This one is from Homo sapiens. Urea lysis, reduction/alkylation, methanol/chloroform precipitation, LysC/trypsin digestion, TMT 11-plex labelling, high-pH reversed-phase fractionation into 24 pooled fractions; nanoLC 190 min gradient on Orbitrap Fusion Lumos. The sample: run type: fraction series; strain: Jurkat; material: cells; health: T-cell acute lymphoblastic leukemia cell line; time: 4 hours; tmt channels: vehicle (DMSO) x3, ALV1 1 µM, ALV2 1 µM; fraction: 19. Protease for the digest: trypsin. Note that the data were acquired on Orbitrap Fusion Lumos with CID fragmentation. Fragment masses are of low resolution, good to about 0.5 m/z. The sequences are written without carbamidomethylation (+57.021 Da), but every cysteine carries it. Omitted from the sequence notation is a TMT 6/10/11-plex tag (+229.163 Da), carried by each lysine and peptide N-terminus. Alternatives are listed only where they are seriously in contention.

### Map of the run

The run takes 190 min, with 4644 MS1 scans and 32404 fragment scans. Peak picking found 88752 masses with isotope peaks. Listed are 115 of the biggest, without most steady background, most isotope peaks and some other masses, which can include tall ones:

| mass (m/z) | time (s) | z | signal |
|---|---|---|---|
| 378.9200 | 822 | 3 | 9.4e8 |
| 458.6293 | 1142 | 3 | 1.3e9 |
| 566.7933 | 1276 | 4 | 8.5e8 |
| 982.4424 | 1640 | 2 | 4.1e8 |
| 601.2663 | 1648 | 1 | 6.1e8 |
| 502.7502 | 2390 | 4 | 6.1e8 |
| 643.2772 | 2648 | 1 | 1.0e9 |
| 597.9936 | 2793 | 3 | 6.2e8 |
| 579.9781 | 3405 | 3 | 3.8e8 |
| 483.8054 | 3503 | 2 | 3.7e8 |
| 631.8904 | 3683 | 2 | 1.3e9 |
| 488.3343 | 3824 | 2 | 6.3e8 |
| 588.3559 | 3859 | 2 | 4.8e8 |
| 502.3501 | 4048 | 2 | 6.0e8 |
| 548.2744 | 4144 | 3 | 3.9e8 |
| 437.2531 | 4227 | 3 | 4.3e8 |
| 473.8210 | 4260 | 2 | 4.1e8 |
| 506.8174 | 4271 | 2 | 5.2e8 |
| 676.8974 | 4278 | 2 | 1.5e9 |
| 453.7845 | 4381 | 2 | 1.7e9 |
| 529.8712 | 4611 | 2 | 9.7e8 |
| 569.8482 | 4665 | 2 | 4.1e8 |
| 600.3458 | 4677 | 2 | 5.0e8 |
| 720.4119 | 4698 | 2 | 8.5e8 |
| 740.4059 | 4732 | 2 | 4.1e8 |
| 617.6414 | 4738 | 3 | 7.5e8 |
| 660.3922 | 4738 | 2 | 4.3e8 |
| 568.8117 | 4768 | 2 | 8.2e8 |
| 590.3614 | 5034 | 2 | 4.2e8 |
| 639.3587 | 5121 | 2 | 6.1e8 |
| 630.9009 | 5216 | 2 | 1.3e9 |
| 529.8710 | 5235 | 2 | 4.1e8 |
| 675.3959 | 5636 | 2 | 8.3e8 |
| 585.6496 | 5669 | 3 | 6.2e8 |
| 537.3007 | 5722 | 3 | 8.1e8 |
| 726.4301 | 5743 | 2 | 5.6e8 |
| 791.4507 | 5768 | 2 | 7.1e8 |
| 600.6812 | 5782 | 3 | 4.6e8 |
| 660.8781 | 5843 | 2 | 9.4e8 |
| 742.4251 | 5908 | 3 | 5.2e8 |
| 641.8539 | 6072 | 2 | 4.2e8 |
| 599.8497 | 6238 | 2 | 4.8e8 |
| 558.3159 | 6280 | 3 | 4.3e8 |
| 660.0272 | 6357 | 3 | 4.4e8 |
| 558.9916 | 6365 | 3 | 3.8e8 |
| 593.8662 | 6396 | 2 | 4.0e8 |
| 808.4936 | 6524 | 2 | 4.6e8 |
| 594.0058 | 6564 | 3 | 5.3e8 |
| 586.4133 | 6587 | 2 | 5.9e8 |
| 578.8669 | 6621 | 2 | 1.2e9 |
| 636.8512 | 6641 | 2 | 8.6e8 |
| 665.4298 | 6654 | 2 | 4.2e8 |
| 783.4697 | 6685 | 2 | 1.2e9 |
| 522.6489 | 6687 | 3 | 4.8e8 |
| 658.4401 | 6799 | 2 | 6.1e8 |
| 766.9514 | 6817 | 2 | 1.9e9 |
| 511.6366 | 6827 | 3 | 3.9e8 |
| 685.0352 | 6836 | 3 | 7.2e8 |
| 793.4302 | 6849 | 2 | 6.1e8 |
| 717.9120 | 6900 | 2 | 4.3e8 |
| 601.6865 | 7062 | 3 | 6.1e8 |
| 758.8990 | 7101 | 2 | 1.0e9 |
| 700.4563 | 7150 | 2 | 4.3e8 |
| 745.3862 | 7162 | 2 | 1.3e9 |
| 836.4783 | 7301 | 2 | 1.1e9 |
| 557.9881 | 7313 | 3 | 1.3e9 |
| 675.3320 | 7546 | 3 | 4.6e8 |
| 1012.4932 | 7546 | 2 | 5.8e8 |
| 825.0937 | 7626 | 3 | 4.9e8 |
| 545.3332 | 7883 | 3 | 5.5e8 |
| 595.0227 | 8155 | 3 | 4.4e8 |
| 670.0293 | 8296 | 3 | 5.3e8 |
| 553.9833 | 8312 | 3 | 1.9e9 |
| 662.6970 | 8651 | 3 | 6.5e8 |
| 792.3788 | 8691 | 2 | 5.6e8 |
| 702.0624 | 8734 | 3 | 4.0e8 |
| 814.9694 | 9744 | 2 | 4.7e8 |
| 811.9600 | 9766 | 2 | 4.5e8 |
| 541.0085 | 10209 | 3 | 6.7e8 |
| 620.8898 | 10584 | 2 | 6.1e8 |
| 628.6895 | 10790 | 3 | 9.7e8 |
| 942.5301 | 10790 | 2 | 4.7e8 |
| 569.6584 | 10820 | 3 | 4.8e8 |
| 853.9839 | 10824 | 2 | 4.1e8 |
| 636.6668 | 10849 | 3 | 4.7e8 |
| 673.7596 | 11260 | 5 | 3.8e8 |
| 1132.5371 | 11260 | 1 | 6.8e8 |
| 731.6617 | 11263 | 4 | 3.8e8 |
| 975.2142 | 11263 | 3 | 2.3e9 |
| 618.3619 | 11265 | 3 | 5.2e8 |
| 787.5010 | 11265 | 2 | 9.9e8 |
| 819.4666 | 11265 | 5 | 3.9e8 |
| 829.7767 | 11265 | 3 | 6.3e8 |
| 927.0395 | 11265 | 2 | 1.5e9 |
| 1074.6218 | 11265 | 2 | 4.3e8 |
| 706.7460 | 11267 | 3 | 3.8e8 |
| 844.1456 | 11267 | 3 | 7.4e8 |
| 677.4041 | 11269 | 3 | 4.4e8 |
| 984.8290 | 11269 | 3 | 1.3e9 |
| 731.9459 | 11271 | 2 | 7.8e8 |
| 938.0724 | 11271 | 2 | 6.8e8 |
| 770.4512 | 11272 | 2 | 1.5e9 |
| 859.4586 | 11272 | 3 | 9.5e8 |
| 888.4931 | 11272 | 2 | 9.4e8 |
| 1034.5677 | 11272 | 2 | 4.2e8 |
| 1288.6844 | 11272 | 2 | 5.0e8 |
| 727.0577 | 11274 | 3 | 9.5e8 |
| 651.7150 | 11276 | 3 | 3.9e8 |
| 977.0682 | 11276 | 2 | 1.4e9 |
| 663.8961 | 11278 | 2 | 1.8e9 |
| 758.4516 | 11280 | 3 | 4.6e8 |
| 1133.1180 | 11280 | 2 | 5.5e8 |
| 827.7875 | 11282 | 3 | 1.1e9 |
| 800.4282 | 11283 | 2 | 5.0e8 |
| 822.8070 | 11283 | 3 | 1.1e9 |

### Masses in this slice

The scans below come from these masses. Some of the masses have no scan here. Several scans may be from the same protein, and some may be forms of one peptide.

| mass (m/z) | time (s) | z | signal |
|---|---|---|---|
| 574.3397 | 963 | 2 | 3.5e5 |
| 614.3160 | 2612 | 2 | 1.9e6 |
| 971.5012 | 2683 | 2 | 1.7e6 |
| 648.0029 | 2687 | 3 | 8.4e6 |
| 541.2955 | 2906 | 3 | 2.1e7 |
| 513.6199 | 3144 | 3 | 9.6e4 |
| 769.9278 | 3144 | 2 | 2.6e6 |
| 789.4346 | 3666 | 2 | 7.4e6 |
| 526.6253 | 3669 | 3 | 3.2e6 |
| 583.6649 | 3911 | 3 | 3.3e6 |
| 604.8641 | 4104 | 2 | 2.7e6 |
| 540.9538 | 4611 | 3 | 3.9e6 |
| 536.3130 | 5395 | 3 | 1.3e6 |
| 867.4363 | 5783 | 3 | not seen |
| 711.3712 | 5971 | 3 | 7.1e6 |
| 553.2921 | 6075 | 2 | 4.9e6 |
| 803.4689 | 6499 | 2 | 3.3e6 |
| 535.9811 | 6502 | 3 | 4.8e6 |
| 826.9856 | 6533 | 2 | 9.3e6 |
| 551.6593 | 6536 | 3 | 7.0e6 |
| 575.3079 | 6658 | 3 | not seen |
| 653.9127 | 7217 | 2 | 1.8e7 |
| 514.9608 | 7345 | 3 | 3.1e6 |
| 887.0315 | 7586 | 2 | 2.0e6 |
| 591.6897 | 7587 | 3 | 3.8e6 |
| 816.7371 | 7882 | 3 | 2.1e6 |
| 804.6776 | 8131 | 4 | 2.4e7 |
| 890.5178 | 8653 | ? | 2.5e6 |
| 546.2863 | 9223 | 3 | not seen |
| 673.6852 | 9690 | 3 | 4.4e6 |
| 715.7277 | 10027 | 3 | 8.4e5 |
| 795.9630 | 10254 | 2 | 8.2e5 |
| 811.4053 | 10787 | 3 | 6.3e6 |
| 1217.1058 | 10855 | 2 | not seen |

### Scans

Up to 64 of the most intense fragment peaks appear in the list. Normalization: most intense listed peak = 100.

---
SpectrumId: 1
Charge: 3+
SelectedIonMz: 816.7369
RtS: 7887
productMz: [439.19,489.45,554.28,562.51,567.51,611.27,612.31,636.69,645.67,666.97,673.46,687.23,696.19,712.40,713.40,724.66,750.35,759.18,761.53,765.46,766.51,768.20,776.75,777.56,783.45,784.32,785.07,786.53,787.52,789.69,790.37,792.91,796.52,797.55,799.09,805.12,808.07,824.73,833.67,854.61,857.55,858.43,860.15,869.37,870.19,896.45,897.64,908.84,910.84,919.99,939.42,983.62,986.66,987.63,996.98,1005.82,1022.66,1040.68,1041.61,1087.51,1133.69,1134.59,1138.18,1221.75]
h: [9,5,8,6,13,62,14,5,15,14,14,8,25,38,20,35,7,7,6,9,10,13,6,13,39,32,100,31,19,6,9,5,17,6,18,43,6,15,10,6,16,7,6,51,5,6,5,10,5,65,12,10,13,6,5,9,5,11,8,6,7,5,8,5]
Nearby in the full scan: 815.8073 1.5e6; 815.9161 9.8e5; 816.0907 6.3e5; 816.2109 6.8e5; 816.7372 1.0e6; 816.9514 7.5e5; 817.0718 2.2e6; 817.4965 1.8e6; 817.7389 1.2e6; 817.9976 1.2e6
Proposed peptide: GCLLIAEM(+15.99)SSTGSLATGDYTR
P(correct): 99%
Source protein: Uridine 5'-monophosphate synthase (UMPS, P11172)
Interpreted peaks: y3 at 439.19; y4 at 554.28; y5 at 611.27; y6 at 712.40; y7 at 783.45; y8 at 896.45; y9 at 983.62; y10 at 1040.68; y15²⁺ at 796.52; b4 at 673.46; b5 at 786.53; b6 at 857.55; b7 at 986.66; b8 at 1133.69; b8²⁺ at 567.51; b14²⁺ at 833.67; b15²⁺ at 869.37; b18²⁺ at 1005.82; y7-H2O at 765.46; b12-H2O²⁺ at 724.66; b15-H2O²⁺ at 860.15; y5 isotope at 612.31; y6 isotope at 713.40; b5 isotope at 787.52; b6 isotope at 858.43; b7 isotope at 987.63; y10 isotope at 1041.61; b8 isotope at 1134.59

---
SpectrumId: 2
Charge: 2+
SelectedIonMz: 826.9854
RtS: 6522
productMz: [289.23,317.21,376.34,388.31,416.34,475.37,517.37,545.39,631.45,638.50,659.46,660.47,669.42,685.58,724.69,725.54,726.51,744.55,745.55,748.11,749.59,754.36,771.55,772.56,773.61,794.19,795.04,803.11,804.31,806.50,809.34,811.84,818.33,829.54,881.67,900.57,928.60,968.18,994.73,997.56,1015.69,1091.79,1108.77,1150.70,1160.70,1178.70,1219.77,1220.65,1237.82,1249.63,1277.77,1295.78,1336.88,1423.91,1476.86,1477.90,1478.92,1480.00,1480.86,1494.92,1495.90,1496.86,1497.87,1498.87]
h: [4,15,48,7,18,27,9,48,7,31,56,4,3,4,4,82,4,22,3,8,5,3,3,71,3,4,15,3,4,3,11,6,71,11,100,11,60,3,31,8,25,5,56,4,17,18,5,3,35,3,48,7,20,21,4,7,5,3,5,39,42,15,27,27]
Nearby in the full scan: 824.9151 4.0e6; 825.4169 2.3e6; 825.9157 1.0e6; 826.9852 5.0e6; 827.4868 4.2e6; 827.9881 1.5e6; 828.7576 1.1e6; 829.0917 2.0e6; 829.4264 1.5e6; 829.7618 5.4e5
Proposed peptide: SVENLGVSYVK
P(correct): 99%
Source protein: DNA primase large subunit (PRIM2, P49643)
Interpreted peaks: y1 at 376.34; y2 at 475.37; y3 at 638.50; y4 at 725.54; y6 at 881.67; y7 at 994.73; y8 at 1108.77; y9 at 1237.82; y10 at 1336.88; b1 at 317.21; b2 at 416.34; b3 at 545.39; b4 at 659.46; b5 at 772.56; b6 at 829.54; b7 at 928.60; b8 at 1015.69; b9 at 1178.70; b10 at 1277.77; y5-H2O at 806.50; y8-NH3 at 1091.79; y9-H2O at 1219.77; b8-H2O at 997.56; b9-H2O at 1160.70; a1 at 289.23; a2 at 388.31; a3 at 517.37; a4 at 631.45; a5 at 744.55; a7 at 900.57; a9 at 1150.70; precursor-H2O²⁺ at 818.33; b4 isotope at 660.47; y4 isotope at 726.51; b5 isotope at 773.61; y9-H2O isotope at 1220.65

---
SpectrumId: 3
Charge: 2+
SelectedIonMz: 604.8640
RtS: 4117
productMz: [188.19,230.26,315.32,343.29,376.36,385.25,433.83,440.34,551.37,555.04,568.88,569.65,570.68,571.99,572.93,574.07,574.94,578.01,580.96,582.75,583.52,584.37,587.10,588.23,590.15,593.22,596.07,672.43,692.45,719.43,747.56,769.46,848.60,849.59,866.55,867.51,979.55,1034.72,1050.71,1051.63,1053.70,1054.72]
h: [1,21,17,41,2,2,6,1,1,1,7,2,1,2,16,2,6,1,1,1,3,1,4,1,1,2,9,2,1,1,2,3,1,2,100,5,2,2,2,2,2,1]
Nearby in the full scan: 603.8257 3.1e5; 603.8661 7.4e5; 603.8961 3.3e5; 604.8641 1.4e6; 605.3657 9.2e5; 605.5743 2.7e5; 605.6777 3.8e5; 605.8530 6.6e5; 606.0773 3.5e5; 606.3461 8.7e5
Proposed peptide: IPPPIGTER
P(correct): 99%
Source protein: Ankyrin repeat and KH domain-containing protein 1 (ANKHD1, Q8IWZ3)
Interpreted peaks: y6 at 672.43; y7 at 769.46; y7²⁺ at 385.25; y8 at 866.55; y8²⁺ at 433.83; b1 at 343.29; b5 at 747.56; b8 at 1034.72; a1 at 315.32; precursor-H2O²⁺ at 596.07; y8 isotope at 867.51

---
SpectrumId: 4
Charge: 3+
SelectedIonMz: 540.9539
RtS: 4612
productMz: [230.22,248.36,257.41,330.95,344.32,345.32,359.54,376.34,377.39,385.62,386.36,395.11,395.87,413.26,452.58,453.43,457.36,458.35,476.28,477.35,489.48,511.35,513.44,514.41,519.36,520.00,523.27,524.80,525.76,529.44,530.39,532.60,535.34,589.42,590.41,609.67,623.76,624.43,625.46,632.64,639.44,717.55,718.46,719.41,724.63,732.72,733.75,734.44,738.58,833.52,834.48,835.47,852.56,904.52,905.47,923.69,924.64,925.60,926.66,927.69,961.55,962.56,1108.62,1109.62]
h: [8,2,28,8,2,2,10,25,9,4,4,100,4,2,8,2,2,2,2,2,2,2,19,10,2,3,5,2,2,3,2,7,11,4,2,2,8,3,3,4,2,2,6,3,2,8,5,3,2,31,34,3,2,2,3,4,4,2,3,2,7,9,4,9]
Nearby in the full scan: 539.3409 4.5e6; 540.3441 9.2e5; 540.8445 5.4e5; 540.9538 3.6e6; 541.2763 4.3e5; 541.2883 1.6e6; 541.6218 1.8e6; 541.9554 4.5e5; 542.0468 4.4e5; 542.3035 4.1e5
Proposed peptide: DMIEDAGFHK
P(correct): 99%
Source protein: 2-methoxy-6-polyprenyl-1,4-benzoquinol methylase, mitochondrial (COQ5, Q5HYK3)
Interpreted peaks: y1 at 376.34; y2 at 513.44; y2²⁺ at 257.41; y3²⁺ at 330.95; y4 at 717.55; y4²⁺ at 359.54; y5²⁺ at 395.11; y6²⁺ at 452.58; b2 at 476.28; b3 at 589.42; b4 at 718.46; b5 at 833.52; b6 at 904.52; b7 at 961.55; b8 at 1108.62; b9²⁺ at 623.76; precursor-H2O³⁺ at 535.34; y1 isotope at 377.39; b3 isotope at 590.41; b4 isotope at 719.41

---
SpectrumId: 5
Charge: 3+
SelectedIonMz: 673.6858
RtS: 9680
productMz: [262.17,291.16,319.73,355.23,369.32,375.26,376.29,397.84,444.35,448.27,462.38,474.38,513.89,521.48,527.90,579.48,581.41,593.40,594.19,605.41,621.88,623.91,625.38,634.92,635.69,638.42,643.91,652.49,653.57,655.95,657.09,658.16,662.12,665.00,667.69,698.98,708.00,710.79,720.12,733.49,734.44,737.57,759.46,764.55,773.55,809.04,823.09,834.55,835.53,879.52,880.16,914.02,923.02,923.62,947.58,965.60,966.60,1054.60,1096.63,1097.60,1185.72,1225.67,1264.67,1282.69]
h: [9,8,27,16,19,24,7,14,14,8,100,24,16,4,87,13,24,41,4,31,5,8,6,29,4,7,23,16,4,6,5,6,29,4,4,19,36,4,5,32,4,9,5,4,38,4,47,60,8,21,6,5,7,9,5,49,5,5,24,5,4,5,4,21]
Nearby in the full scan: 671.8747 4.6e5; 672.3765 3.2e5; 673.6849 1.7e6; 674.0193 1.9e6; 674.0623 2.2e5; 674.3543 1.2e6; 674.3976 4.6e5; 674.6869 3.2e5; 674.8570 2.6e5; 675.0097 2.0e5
Proposed peptide: TIHGVGEMMTQMVLSR
P(correct): 99%
Source protein: Inositol 1,4,5-trisphosphate-gated calcium channel ITPR2 (ITPR2, Q14571)
Interpreted peaks: y2 at 262.17; y3 at 375.26; y4 at 474.38; y5 at 605.41; y6 at 733.49; y7 at 834.55; y8 at 965.60; y9 at 1096.63; y10 at 1225.67; y11 at 1282.69; y13²⁺ at 720.12; b2 at 444.35; b3 at 581.41; b3²⁺ at 291.16; b4 at 638.42; b4²⁺ at 319.73; b5 at 737.57; b5²⁺ at 369.32; b6²⁺ at 397.84; b7 at 923.62; b7²⁺ at 462.38; b8 at 1054.60; b8²⁺ at 527.90; b9 at 1185.72; b9²⁺ at 593.40; b10²⁺ at 643.91; b11²⁺ at 708.00; b12²⁺ at 773.55; b13²⁺ at 823.09; b14²⁺ at 879.52; b15²⁺ at 923.02; y8-H2O at 947.58; y11-H2O at 1264.67; b10-H2O²⁺ at 634.92; b11-H2O²⁺ at 698.98; b12-H2O²⁺ at 764.55; b15-H2O²⁺ at 914.02; y3 isotope at 376.29; y6 isotope at 734.44; y7 isotope at 835.53; y8 isotope at 966.60; y9 isotope at 1097.60

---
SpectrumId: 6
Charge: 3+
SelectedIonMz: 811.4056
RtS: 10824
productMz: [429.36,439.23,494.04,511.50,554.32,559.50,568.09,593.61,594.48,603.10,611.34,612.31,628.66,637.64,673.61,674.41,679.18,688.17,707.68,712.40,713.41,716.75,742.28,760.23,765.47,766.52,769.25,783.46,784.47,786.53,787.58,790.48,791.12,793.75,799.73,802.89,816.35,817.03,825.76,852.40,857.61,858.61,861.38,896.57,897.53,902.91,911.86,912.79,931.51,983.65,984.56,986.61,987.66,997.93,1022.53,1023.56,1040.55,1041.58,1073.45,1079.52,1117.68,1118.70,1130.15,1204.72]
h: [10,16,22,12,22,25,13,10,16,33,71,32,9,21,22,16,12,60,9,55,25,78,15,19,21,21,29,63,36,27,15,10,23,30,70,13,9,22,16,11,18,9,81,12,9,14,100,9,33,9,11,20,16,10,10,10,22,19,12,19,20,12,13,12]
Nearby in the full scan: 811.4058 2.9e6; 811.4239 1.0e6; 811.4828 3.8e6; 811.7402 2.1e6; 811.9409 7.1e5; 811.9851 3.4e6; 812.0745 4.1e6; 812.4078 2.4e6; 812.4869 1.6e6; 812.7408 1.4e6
Relative to scan 1, the neutral mass is about 15.99 Da lighter. The peaks in common include scan 1's y3, y4, y5, y6, y7, y8, y9 and y10. Moved by the same mass, divided by the ion's charge: scan 1's b8 to 1117.68, b14²⁺ to 825.76, b15²⁺ to 861.38.
Proposed peptide: GCLLIAEMSSTGSLATGDYTR
P(correct): 99%
Source protein: Uridine 5'-monophosphate synthase (UMPS, P11172)
Interpreted peaks: y3 at 439.23; y4 at 554.32; y5 at 611.34; y6 at 712.40; y7 at 783.46; y8 at 896.57; y9 at 983.65; y10 at 1040.55; b5 at 786.53; b6 at 857.61; b7 at 986.61; b8 at 1117.68; b9 at 1204.72; b14²⁺ at 825.76; b15²⁺ at 861.38; b16²⁺ at 911.86; b11-H2O²⁺ at 688.17; y5 isotope at 612.31; y6 isotope at 713.41; y7 isotope at 784.47; b5 isotope at 787.58; b6 isotope at 858.61; y8 isotope at 897.53; b7 isotope at 987.66; b8 isotope at 1118.70

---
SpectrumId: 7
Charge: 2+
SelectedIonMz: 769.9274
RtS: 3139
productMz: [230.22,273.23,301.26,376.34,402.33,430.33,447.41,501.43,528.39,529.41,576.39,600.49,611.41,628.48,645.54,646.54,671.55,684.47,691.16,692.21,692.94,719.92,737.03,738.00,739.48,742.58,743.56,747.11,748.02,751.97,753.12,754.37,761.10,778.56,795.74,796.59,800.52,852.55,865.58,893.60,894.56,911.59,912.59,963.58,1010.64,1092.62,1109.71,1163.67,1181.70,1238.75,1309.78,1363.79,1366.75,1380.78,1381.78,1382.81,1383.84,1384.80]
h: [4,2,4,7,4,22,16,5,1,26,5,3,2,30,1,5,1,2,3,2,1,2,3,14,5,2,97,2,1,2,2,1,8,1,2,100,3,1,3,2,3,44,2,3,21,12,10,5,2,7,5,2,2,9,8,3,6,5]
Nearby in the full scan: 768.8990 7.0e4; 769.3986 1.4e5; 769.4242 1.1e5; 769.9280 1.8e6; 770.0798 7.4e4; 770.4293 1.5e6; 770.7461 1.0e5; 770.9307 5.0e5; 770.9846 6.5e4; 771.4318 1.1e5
Proposed peptide: AEVVN(+0.98)GYEAK
P(correct): 99%
Source protein: Ankyrin repeat domain-containing protein 13A (ANKRD13A, Q8IZ07)
Interpreted peaks: y1 at 376.34; y2 at 447.41; y3 at 576.39; y4 at 739.48; y5 at 796.59; y6 at 911.59; y7 at 1010.64; y8 at 1109.71; y9 at 1238.75; b1 at 301.26; b2 at 430.33; b3 at 529.41; b4 at 628.48; b5 at 743.56; b6 at 800.52; b7 at 963.58; b8 at 1092.62; b9 at 1163.67; y5-H2O at 778.56; y6-H2O at 893.60; y6-NH3 at 894.56; a2 at 402.33; a3 at 501.43; a4 at 600.49; precursor-H2O²⁺ at 761.10; y6 isotope at 912.59

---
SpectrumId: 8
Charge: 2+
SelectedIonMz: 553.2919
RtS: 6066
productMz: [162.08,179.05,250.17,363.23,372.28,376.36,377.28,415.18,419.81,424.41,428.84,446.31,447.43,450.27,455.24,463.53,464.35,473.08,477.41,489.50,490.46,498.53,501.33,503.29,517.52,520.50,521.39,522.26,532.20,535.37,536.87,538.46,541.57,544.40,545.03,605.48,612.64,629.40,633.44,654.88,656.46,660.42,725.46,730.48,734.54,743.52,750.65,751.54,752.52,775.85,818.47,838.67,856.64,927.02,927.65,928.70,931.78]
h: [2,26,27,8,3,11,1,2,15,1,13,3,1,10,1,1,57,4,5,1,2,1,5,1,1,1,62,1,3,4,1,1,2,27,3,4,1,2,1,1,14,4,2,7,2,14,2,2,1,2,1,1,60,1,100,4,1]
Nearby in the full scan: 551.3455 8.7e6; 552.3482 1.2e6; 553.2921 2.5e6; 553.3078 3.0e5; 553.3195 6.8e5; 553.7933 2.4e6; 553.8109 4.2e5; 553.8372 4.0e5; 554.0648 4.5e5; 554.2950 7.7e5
Proposed peptide: DTPLSLAC
P(correct): 99%
Source protein: Ankyrin repeat and KH domain-containing protein 1 (ANKHD1, Q8IWZ3) (or a close relative)
Interpreted peaks: y1 at 179.05; y2 at 250.17; y3 at 363.23; y4 at 450.27; y6 at 660.42; b2 at 446.31; b4 at 656.46; b5 at 743.52; b6 at 856.64; b7 at 927.65; y1-NH3 at 162.08; precursor-H2O²⁺ at 544.40; b2 isotope at 447.43; b7 isotope at 928.70

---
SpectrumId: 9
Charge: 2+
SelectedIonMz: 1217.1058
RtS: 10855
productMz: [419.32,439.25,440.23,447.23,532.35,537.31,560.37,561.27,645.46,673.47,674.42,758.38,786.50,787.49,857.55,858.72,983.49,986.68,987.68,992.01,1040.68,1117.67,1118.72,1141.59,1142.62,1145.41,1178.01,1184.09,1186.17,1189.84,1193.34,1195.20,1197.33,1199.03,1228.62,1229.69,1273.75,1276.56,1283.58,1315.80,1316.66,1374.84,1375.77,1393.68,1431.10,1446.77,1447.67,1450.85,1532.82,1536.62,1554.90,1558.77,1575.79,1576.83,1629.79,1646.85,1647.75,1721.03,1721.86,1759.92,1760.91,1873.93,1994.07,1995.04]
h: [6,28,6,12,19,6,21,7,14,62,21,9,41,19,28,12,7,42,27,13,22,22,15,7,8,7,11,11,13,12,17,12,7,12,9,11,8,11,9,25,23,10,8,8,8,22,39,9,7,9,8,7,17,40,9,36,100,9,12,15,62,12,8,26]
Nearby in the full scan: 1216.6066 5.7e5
Proposed peptide: GCLLIAEMSSTGSLATGDYTR at M+1
P(correct): 99%
Source protein: Uridine 5'-monophosphate synthase (UMPS, P11172)
Interpreted peaks: y3 at 439.25; y9 at 983.49; y10 at 1040.68; y11 at 1141.59; y12 at 1228.62; y13 at 1315.80; y14 at 1446.77; y15 at 1575.79; y16 at 1646.85; y17 at 1759.92; b2 at 447.23; b3 at 560.37; b4 at 673.47; b5 at 786.50; b6 at 857.55; b7 at 986.68; b8 at 1117.67; b15 at 1721.03; b18 at 1994.07; y4-NH3 at 537.31; y15-NH3 at 1558.77; y16-NH3 at 1629.79; b10-H2O at 1273.75; b11-H2O at 1374.84; a2 at 419.32; a3 at 532.35; a4 at 645.46; y3 isotope at 440.23; b3 isotope at 561.27; b4 isotope at 674.42; b5 isotope at 787.49; b6 isotope at 858.72; b7 isotope at 987.68; b8 isotope at 1118.72; y13 isotope at 1316.66

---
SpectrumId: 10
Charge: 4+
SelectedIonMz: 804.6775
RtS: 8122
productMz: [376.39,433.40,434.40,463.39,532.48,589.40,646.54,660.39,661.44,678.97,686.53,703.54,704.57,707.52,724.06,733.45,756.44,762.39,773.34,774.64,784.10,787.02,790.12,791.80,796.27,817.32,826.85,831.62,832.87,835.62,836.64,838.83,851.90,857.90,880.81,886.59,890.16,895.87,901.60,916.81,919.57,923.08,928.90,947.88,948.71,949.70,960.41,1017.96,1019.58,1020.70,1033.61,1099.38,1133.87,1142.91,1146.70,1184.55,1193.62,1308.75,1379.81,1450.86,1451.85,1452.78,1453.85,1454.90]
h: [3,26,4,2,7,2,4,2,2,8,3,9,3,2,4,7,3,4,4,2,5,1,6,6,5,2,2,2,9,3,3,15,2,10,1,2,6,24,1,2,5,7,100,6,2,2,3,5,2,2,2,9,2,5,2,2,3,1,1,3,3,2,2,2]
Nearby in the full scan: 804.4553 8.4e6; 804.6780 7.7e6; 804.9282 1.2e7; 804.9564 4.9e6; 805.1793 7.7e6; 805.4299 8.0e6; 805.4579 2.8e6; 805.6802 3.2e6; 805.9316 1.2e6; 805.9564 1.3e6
Proposed peptide: LQPLLNHLSHSYTGQDYSTQGNVGK
P(correct): 99%
Source protein: DNA primase large subunit (PRIM2, P49643)
Interpreted peaks: y1 at 376.39; y2 at 433.40; y3 at 532.48; y4 at 646.54; y5 at 703.54; y6 at 831.62; b17²⁺ at 1099.38; b18²⁺ at 1142.91; b20³⁺ at 838.83; b21³⁺ at 857.90; b23³⁺ at 928.90; y5-NH3 at 686.53; b20-H2O³⁺ or b20-NH3³⁺ at 832.87; b22³⁺ or b14²⁺ at 895.87; y2 isotope at 434.40; y5 isotope at 704.57

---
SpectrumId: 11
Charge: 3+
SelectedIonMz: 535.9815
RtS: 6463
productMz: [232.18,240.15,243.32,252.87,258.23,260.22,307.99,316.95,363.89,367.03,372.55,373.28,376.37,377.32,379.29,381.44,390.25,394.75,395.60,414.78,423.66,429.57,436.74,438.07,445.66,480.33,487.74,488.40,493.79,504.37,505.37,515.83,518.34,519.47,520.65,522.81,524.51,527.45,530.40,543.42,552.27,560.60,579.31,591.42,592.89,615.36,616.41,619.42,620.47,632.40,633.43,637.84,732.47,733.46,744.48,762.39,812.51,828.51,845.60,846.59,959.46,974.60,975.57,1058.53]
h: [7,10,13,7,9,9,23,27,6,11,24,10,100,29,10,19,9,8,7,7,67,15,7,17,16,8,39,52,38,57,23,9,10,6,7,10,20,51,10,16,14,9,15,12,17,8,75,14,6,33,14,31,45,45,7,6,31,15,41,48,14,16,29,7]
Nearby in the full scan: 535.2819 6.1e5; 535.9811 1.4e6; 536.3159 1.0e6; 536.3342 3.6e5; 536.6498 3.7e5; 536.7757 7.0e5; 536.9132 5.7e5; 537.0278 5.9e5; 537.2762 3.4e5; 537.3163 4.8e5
Proposed peptide: M(+15.99)LEILEQQK
P(correct): 99%
Source protein: Uridine 5'-monophosphate synthase (UMPS, P11172)
Interpreted peaks: y1 at 376.37; y2 at 504.37; y2²⁺ at 252.87; y3 at 632.40; y3²⁺ at 316.95; y4²⁺ at 381.44; y5²⁺ at 438.07; b3 at 619.42; b4 at 732.47; b4²⁺ at 367.03; b5 at 845.60; b5²⁺ at 423.66; b6 at 974.60; b6²⁺ at 487.74; y4-NH3 at 744.48; a3 at 591.42; y2 isotope at 505.37; b3 isotope at 620.47; y3 isotope at 633.43

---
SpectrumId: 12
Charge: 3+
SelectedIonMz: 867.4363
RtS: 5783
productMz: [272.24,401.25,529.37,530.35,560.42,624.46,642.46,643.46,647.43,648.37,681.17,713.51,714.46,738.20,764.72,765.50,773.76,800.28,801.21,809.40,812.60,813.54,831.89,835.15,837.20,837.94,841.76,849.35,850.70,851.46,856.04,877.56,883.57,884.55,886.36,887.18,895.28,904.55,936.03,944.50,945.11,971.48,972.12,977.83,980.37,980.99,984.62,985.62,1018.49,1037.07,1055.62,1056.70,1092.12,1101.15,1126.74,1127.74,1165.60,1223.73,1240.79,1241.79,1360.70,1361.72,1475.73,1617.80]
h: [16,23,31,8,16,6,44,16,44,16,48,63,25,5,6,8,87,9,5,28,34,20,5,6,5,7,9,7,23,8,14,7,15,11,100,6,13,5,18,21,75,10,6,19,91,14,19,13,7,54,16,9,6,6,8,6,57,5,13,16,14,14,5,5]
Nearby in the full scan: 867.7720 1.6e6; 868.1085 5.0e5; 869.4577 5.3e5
Proposed peptide: ASTASPCNN(+0.98)NINAATAVALQEPR
P(correct): 45%
Alternative assignments: ASTASPCNNN(+0.98)INAATAVALQEPR (prob. 40%); ASTASPCN(+0.98)NNINAATAVALQEPR (prob. 10%)
The site of the modification is ambiguous.
Source protein: La-related protein 4 (LARP4, Q71RC2)
Interpreted peaks for the leading candidate: y2 at 272.24; y3 at 401.25; y4 at 529.37; y5 at 642.46; y6 at 713.51; y7 at 812.60; y8 at 883.57; y9 at 984.62; y10 at 1055.62; y11 at 1126.74; y12 at 1240.79; y16²⁺ at 849.35; y18²⁺ at 977.83; b4 at 560.42; b5 at 647.43; b7 at 904.55; b8 at 1018.49; b11 at 1360.70; b11²⁺ at 681.17; b12²⁺ at 738.20; b13²⁺ at 773.76; b16²⁺ at 895.28; b17²⁺ at 944.50; b18²⁺ at 980.37; y5-H2O at 624.46; y12-NH3 at 1223.73; b15-H2O²⁺ at 850.70; y4 isotope at 530.35; y5 isotope at 643.46; b5 isotope at 648.37; y6 isotope at 714.46; y7 isotope at 813.54; y9 isotope at 985.62; y11 isotope at 1127.74; b11 isotope at 1361.72

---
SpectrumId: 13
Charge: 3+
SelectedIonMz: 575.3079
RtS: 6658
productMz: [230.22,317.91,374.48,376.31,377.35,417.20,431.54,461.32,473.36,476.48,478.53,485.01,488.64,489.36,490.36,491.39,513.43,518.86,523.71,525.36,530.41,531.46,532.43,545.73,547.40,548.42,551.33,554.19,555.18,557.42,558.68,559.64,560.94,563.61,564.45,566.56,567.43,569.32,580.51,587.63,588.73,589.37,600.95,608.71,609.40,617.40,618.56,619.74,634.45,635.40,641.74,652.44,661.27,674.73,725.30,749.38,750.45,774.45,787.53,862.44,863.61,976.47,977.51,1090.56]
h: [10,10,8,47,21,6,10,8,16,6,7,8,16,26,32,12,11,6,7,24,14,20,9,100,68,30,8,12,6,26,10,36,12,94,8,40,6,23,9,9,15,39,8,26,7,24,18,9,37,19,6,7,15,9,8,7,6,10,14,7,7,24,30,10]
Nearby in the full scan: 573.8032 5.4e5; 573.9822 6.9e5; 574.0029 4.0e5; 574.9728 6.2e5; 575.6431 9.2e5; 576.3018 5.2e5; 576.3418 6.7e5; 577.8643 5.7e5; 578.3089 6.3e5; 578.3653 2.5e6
Proposed peptide: M(+15.99)IPCGWLMNK
P(correct): 50%
Alternative assignments: anything else (prob. 50%)
Source protein: Isoform 3 of TNFAIP3-interacting protein 3 (TNIP3, Q96KP6-3), if the peptide is right
Interpreted peaks: y1 at 376.31; y6 at 977.51; y6²⁺ at 489.36; y2-NH3 at 473.36; y2 or b2 at 490.36; y9²⁺ or b9²⁺ at 674.73

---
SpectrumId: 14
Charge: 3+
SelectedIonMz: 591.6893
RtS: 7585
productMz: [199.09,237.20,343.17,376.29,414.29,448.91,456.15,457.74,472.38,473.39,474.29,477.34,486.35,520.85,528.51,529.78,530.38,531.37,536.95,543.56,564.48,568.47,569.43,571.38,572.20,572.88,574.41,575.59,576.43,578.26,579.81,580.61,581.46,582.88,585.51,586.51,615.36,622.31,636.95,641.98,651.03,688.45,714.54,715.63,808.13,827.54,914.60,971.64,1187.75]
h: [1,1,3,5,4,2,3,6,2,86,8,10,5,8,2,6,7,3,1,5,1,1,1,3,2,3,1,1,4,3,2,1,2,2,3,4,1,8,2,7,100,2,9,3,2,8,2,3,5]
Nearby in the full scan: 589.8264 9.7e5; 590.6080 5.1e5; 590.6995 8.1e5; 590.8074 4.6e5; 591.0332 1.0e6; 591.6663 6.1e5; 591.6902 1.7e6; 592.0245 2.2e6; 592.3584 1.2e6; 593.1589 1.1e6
Proposed peptide: AGSGLVLSGSEIPK
P(correct): 99%
Source protein: BCL-6 corepressor (BCOR, Q6W2J9)
Interpreted peaks: y1 at 376.29; y2 at 473.39; y3 at 586.51; y9²⁺ at 579.81; b6 at 714.54; b7 at 827.54; b7²⁺ at 414.29; b8 at 914.60; b9 at 971.64; b9²⁺ at 486.35; b11 at 1187.75; b12²⁺ at 651.03; b9-H2O²⁺ at 477.34; b10-H2O²⁺ at 520.85; b12-H2O²⁺ at 641.98; y2 isotope at 474.29

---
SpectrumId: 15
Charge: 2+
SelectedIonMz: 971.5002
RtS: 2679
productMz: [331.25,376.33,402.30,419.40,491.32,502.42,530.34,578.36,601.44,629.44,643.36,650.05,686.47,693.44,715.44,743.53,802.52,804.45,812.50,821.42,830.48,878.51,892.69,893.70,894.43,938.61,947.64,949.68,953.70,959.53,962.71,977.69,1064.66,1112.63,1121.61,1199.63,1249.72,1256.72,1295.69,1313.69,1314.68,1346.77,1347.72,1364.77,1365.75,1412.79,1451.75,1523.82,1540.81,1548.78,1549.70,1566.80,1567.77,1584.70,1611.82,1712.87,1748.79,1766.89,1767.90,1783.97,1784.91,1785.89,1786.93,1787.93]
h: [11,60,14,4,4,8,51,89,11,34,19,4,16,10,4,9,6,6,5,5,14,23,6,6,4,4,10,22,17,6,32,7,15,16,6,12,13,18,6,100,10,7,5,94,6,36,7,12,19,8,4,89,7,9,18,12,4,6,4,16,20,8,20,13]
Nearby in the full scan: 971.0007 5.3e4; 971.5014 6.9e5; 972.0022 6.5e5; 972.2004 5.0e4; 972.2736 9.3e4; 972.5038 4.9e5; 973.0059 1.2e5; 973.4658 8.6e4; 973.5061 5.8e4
Proposed peptide: TAQVGGSFSGQDSDK
P(correct): 99%
Source protein: Inositol 1,4,5-trisphosphate-gated calcium channel ITPR2 (ITPR2, Q14571)
Interpreted peaks: y1 at 376.33; y2 at 491.32; y3 at 578.36; y4 at 693.44; y5 at 821.42; y6 at 878.51; y8 at 1112.63; y9 at 1199.63; y10 at 1256.72; y11 at 1313.69; y12 at 1412.79; y13 at 1540.81; y14 at 1611.82; b1 at 331.25; b2 at 402.30; b3 at 530.34; b4 at 629.44; b5 at 686.47; b6 at 743.53; b7 at 830.48; b8 at 977.69; b9 at 1064.66; b10 at 1121.61; b11 at 1249.72; b12 at 1364.77; b13 at 1451.75; b14 at 1566.80; y5-NH3 at 804.45; y11-H2O at 1295.69; y13-NH3 at 1523.82; b7-H2O at 812.50; b8-H2O at 959.53; b12-H2O at 1346.77; b14-H2O at 1548.78; a3 at 502.42; a4 at 601.44; a6 at 715.44; a7 at 802.52; precursor-H2O²⁺ at 962.71; y11 isotope at 1314.68; b12 isotope at 1365.75; b14 isotope at 1567.77

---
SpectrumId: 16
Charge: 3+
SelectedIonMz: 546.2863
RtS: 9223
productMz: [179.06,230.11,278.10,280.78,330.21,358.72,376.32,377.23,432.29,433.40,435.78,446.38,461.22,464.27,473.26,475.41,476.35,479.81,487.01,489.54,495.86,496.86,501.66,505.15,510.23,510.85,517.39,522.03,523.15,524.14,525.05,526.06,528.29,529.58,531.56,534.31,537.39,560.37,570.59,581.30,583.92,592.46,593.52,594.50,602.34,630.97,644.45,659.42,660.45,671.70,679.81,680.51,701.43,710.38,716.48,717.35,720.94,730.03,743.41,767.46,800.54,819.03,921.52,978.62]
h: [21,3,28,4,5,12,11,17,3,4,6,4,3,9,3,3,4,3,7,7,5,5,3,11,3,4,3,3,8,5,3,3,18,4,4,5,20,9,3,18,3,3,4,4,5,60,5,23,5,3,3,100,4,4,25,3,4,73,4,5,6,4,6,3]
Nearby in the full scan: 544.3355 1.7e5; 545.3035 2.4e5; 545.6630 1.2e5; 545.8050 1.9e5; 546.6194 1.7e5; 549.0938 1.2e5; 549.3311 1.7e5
Proposed peptide: CVAVGPGGYAVVVC
P(correct): 99%
Source protein: WD repeat-containing protein 1 (WDR1, O75083)
Interpreted peaks: y1 at 179.06; y2 at 278.10; y3 at 377.23; y4 at 476.35; y6 at 710.38; y7 at 767.46; y9 at 921.52; y10 at 978.62; b3 at 560.37; b4 at 659.42; b5 at 716.48; b5²⁺ at 358.72; b7²⁺ at 435.78; b8²⁺ at 464.27; b10²⁺ at 581.30; b11²⁺ at 630.97; b12²⁺ at 680.51; b13²⁺ at 730.03; b4 isotope at 660.45; b5 isotope at 717.35

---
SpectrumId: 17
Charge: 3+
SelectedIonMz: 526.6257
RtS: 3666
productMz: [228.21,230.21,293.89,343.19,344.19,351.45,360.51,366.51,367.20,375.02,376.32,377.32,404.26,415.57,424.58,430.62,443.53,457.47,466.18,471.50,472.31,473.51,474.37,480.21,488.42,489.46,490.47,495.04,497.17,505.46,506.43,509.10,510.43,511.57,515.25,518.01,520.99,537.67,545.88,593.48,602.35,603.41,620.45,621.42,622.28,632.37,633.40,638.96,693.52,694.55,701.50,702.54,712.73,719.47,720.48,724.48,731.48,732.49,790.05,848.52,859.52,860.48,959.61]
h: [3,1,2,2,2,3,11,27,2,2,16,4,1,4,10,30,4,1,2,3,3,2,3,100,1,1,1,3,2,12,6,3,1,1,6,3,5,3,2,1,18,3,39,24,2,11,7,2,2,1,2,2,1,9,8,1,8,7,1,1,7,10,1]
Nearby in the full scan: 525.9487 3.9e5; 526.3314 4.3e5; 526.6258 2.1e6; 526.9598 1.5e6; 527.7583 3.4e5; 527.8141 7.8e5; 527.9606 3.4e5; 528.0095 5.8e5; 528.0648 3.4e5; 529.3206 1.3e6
Proposed peptide: SSPMVQVDEK
P(correct): 99%
Source protein: La-related protein 4 (LARP4, Q71RC2)
Interpreted peaks: y1 at 376.32; y2 at 505.46; y3 at 620.45; y4 at 719.47; y4²⁺ at 360.51; y5²⁺ at 424.58; b4 at 632.37; b5 at 731.48; b5²⁺ at 366.51; b6 at 859.52; b6²⁺ at 430.62; b7²⁺ at 480.21; y4-H2O at 701.50; y4-NH3 at 702.54; y1 isotope at 377.32

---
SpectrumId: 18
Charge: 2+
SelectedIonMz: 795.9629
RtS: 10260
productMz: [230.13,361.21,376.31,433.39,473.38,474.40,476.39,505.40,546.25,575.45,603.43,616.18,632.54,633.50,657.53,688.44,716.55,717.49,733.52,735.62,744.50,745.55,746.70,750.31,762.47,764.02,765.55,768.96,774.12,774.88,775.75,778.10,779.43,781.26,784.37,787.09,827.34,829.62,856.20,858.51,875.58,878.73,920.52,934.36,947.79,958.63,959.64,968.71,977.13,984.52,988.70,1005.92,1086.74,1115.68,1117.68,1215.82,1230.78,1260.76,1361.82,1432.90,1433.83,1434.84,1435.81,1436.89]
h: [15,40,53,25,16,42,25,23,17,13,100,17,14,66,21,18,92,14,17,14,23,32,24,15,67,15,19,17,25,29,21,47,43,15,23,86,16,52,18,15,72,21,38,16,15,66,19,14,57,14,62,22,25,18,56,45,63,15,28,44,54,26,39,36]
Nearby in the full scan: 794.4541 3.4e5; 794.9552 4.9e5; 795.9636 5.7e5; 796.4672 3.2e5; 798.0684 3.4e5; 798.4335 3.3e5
Proposed peptide: MLEILEQQ(+0.98)K
P(correct): 99%
Source protein: Uridine 5'-monophosphate synthase (UMPS, P11172)
Interpreted peaks: y1 at 376.31; y2 at 505.40; y3 at 633.50; y4 at 762.47; y5 at 875.58; y6 at 988.70; y7 at 1117.68; y8 at 1230.78; y8²⁺ at 616.18; b1 at 361.21; b2 at 474.40; b3 at 603.43; b4 at 716.55; b5 at 829.62; b6 at 958.63; b7 at 1086.74; b8 at 1215.82; y4-H2O at 744.50; y5-NH3 at 858.51; a3 at 575.45; precursor-H2O²⁺ at 787.09; b4 isotope at 717.49; b6 isotope at 959.64

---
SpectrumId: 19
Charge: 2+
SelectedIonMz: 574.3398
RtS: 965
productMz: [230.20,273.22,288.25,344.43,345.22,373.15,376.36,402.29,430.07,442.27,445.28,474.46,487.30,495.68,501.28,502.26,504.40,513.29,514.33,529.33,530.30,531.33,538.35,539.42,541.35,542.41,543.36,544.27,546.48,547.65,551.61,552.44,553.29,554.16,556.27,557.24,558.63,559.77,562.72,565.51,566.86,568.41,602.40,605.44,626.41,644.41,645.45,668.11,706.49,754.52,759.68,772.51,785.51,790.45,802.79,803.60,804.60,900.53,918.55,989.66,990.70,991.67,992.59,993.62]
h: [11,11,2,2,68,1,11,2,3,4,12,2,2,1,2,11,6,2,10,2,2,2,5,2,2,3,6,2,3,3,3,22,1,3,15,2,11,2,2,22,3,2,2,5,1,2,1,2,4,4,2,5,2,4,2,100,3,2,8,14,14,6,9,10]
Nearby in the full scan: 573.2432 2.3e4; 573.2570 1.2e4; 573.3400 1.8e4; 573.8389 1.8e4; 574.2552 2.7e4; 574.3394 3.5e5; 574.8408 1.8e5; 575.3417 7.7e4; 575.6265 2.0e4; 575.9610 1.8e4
Proposed peptide: no reliable match

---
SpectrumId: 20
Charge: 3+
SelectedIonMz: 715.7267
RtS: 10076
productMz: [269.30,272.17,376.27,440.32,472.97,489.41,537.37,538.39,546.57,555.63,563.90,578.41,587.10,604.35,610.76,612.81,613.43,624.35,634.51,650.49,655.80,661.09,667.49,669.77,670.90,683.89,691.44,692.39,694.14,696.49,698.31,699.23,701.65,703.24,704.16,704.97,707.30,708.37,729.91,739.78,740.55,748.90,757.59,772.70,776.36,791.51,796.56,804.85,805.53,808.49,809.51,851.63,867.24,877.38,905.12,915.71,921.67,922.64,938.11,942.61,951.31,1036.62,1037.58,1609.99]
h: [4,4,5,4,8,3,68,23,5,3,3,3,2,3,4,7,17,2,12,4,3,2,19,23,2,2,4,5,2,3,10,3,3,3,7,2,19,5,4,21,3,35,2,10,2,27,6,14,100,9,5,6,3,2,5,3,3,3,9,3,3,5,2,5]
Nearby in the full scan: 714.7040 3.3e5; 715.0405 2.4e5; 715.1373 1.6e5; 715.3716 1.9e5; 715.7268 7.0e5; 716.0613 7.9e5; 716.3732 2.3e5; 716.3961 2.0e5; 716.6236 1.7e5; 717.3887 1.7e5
Proposed peptide: D(-18.01)NHLLGTFDLTGIPPAPR
P(correct): 55%
Alternative assignments: DNHLLGT(-18.01)FDLTGIPPAPR (prob. 25%); anything else (prob. 20%)
The site of the modification is ambiguous.
Source protein: Endoplasmic reticulum chaperone BiP (HSPA5, P11021)
Interpreted peaks for the leading candidate: y2 at 272.17; y4 at 440.32; y5 at 537.37; y5²⁺ at 269.30; y6 at 650.49; y7 at 707.30; y8 at 808.49; y9 at 921.67; y10 at 1036.62; b3 at 578.41; b4 at 691.44; b9²⁺ at 612.81; b10²⁺ at 669.77; b13²⁺ at 804.85; y8-NH3 at 791.51; b12-H2O²⁺ or b12-NH3²⁺ at 739.78; y5 isotope at 538.39; y7 isotope at 708.37; y8 isotope at 809.51; y10 isotope at 1037.58

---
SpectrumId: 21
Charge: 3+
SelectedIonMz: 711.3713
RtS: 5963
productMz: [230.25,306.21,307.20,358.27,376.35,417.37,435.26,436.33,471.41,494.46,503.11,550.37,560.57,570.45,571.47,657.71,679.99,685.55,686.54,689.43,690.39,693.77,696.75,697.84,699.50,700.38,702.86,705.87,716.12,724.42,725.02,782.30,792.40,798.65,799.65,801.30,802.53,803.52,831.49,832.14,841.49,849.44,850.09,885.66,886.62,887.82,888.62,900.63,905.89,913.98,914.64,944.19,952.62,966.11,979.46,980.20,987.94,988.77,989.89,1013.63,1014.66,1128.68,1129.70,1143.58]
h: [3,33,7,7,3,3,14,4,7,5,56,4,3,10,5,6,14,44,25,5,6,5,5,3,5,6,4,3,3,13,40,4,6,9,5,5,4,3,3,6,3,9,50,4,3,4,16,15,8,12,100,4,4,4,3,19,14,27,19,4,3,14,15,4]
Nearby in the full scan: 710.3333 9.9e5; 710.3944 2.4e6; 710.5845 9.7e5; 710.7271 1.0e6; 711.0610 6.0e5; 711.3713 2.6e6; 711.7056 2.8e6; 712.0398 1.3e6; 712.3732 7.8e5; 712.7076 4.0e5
Proposed peptide: QLVDISQDNALRDEMR
P(correct): 99%
Source protein: SH3 domain-binding glutamic acid-rich-like protein 3 (SH3BGRL3, Q9H299)
Interpreted peaks: y2 at 306.21; y3 at 435.26; y4 at 550.37; y8²⁺ at 503.11; y9²⁺ at 560.57; y12²⁺ at 724.42; y14²⁺ at 831.49; b1 at 358.27; b2 at 471.41; b3 at 570.45; b4 at 685.55; b5 at 798.65; b6 at 885.66; b7 at 1013.63; b8 at 1128.68; b13²⁺ at 849.44; b14²⁺ at 913.98; b15²⁺ at 979.46; y3 isotope at 436.33; b3 isotope at 571.47; b4 isotope at 686.54; b5 isotope at 799.65; b6 isotope at 886.62; b7 isotope at 1014.66

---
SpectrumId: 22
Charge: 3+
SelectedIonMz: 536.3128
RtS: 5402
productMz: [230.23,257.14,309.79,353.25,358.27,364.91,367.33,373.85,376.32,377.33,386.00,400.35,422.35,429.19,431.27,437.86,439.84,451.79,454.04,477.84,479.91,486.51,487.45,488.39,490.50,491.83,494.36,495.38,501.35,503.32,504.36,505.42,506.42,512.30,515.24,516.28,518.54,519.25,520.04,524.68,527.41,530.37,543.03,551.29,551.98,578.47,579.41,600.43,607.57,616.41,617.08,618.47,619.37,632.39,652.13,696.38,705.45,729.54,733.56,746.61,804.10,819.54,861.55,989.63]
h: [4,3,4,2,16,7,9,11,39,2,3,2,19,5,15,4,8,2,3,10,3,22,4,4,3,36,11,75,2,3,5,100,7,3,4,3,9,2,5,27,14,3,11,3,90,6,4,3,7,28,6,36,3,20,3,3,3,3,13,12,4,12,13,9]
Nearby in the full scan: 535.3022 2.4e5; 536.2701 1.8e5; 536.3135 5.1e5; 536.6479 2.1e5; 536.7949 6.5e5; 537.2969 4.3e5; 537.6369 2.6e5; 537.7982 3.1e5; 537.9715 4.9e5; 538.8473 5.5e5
Proposed peptide: VATMTQQLEK
P(correct): 90%
Alternative assignments: AGM(+15.99)LVSGLAGEK (prob. 5%)
More than one sequence is compatible with the scan.
Interpreted peaks for the leading candidate: y1 at 376.32; y2 at 505.42; y3 at 618.47; y3²⁺ at 309.79; y4 at 746.61; y4²⁺ at 373.85; y5²⁺ at 437.86; b2 at 400.35; b3 at 501.35; b4 at 632.39; b5 at 733.56; b5²⁺ at 367.33; b6 at 861.55; b6²⁺ at 431.27; b7 at 989.63; b7²⁺ at 495.38; b8²⁺ at 551.98; b9²⁺ at 616.41; y3-H2O at 600.43; y4-NH3 at 729.54; b6-H2O²⁺ at 422.35; b7-H2O²⁺ at 486.51; b8-H2O²⁺ at 543.03; b5-H2O²⁺ or y1-H2O at 358.27; y1 isotope at 377.33; y2 isotope at 506.42; y3 isotope at 619.37

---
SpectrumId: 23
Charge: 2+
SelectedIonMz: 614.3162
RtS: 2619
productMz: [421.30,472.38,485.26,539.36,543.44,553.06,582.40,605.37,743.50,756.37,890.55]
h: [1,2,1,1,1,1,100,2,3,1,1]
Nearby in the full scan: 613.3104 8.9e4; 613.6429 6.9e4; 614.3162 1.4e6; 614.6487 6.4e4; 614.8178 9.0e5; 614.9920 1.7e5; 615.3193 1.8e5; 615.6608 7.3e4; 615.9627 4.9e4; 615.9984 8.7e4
Proposed peptide: LEAAEM(+15.99)YR
P(correct): 90%
Source protein: Uridine 5'-monophosphate synthase (UMPS, P11172)
Interpreted peaks: y3 at 485.26; b2 at 472.38; b3 at 543.44; b5 at 743.50; b6 at 890.55; precursor-H2O²⁺ at 605.37

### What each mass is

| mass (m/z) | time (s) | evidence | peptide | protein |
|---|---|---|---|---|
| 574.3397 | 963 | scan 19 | not assigned | - |
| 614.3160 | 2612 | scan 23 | LEAAEM(+15.99)YR | UMPS |
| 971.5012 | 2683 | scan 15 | TAQVGGSFSGQDSDK | ITPR2 |
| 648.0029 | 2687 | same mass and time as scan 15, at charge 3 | TAQVGGSFSGQDSDK | ITPR2 |
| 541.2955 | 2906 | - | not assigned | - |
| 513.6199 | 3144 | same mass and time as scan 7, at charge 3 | AEVVN(+0.98)GYEAK | ANKRD13A |
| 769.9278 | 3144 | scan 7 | AEVVN(+0.98)GYEAK | ANKRD13A |
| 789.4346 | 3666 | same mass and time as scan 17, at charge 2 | SSPMVQVDEK | LARP4 |
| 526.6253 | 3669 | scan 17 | SSPMVQVDEK | LARP4 |
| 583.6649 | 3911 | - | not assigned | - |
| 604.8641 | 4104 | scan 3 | IPPPIGTER | ANKHD1 |
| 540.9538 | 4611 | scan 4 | DMIEDAGFHK | COQ5 |
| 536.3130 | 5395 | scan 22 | VATMTQQLEK | - |
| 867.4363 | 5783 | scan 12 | ASTASPCNN(+0.98)NINAATAVALQEPR (site uncertain) | LARP4 |
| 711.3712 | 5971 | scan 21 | QLVDISQDNALRDEMR | SH3BGRL3 |
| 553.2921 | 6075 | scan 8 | DTPLSLAC | ANKHD1 (or a close relative) |
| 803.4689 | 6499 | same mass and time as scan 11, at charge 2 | M(+15.99)LEILEQQK | UMPS |
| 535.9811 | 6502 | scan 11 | M(+15.99)LEILEQQK | UMPS |
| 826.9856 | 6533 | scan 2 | SVENLGVSYVK | PRIM2 |
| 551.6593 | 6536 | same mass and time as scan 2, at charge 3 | SVENLGVSYVK | PRIM2 |
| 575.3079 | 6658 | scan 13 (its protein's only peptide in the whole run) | M(+15.99)IPCGWLMNK (only a guess) | TNIP3, if the peptide is right (rests on one peptide) |
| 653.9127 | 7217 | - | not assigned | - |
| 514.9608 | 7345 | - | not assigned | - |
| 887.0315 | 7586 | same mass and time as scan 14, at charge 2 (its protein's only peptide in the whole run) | AGSGLVLSGSEIPK | BCOR (rests on one peptide) |
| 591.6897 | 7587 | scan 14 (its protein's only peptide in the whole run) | AGSGLVLSGSEIPK | BCOR (rests on one peptide) |
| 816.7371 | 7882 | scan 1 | GCLLIAEM(+15.99)SSTGSLATGDYTR | UMPS |
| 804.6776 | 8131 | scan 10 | LQPLLNHLSHSYTGQDYSTQGNVGK | PRIM2 |
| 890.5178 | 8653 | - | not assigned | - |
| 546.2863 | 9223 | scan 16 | CVAVGPGGYAVVVC | WDR1 |
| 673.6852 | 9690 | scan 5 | TIHGVGEMMTQMVLSR | ITPR2 |
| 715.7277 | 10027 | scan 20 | D(-18.01)NHLLGTFDLTGIPPAPR (site uncertain) | HSPA5 |
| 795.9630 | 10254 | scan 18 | MLEILEQQ(+0.98)K | UMPS |
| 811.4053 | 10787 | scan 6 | GCLLIAEMSSTGSLATGDYTR | UMPS |
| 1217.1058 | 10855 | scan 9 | GCLLIAEMSSTGSLATGDYTR at M+1 | UMPS |

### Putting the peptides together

- Scans 1, 6, 9, 11, 18 and 23: 3 peptides of Uridine 5'-monophosphate synthase (UMPS, P11172). These scans cover residues 179-187, 364-384 and 460-467 of its 480 residues.
- Scans 2 and 10: 2 peptides of DNA primase large subunit (PRIM2, P49643). These scans cover residues 55-65 and 246-270 of its 509 residues.
- Scans 3 and 8: 2 peptides of Ankyrin repeat and KH domain-containing protein 1 (ANKHD1, Q8IWZ3). These scans cover residues 1123-1130 and 2364-2372 of its 2542 residues. 1 of the peptides could also come from a close relative.
- Scans 5 and 15: 2 peptides of Inositol 1,4,5-trisphosphate-gated calcium channel ITPR2 (ITPR2, Q14571). These scans cover residues 920-935 and 1723-1737 of its 2701 residues.
- Scans 12 and 17: 2 peptides of La-related protein 4 (LARP4, Q71RC2). These scans cover residues 179-188 and 593-615 of its 724 residues.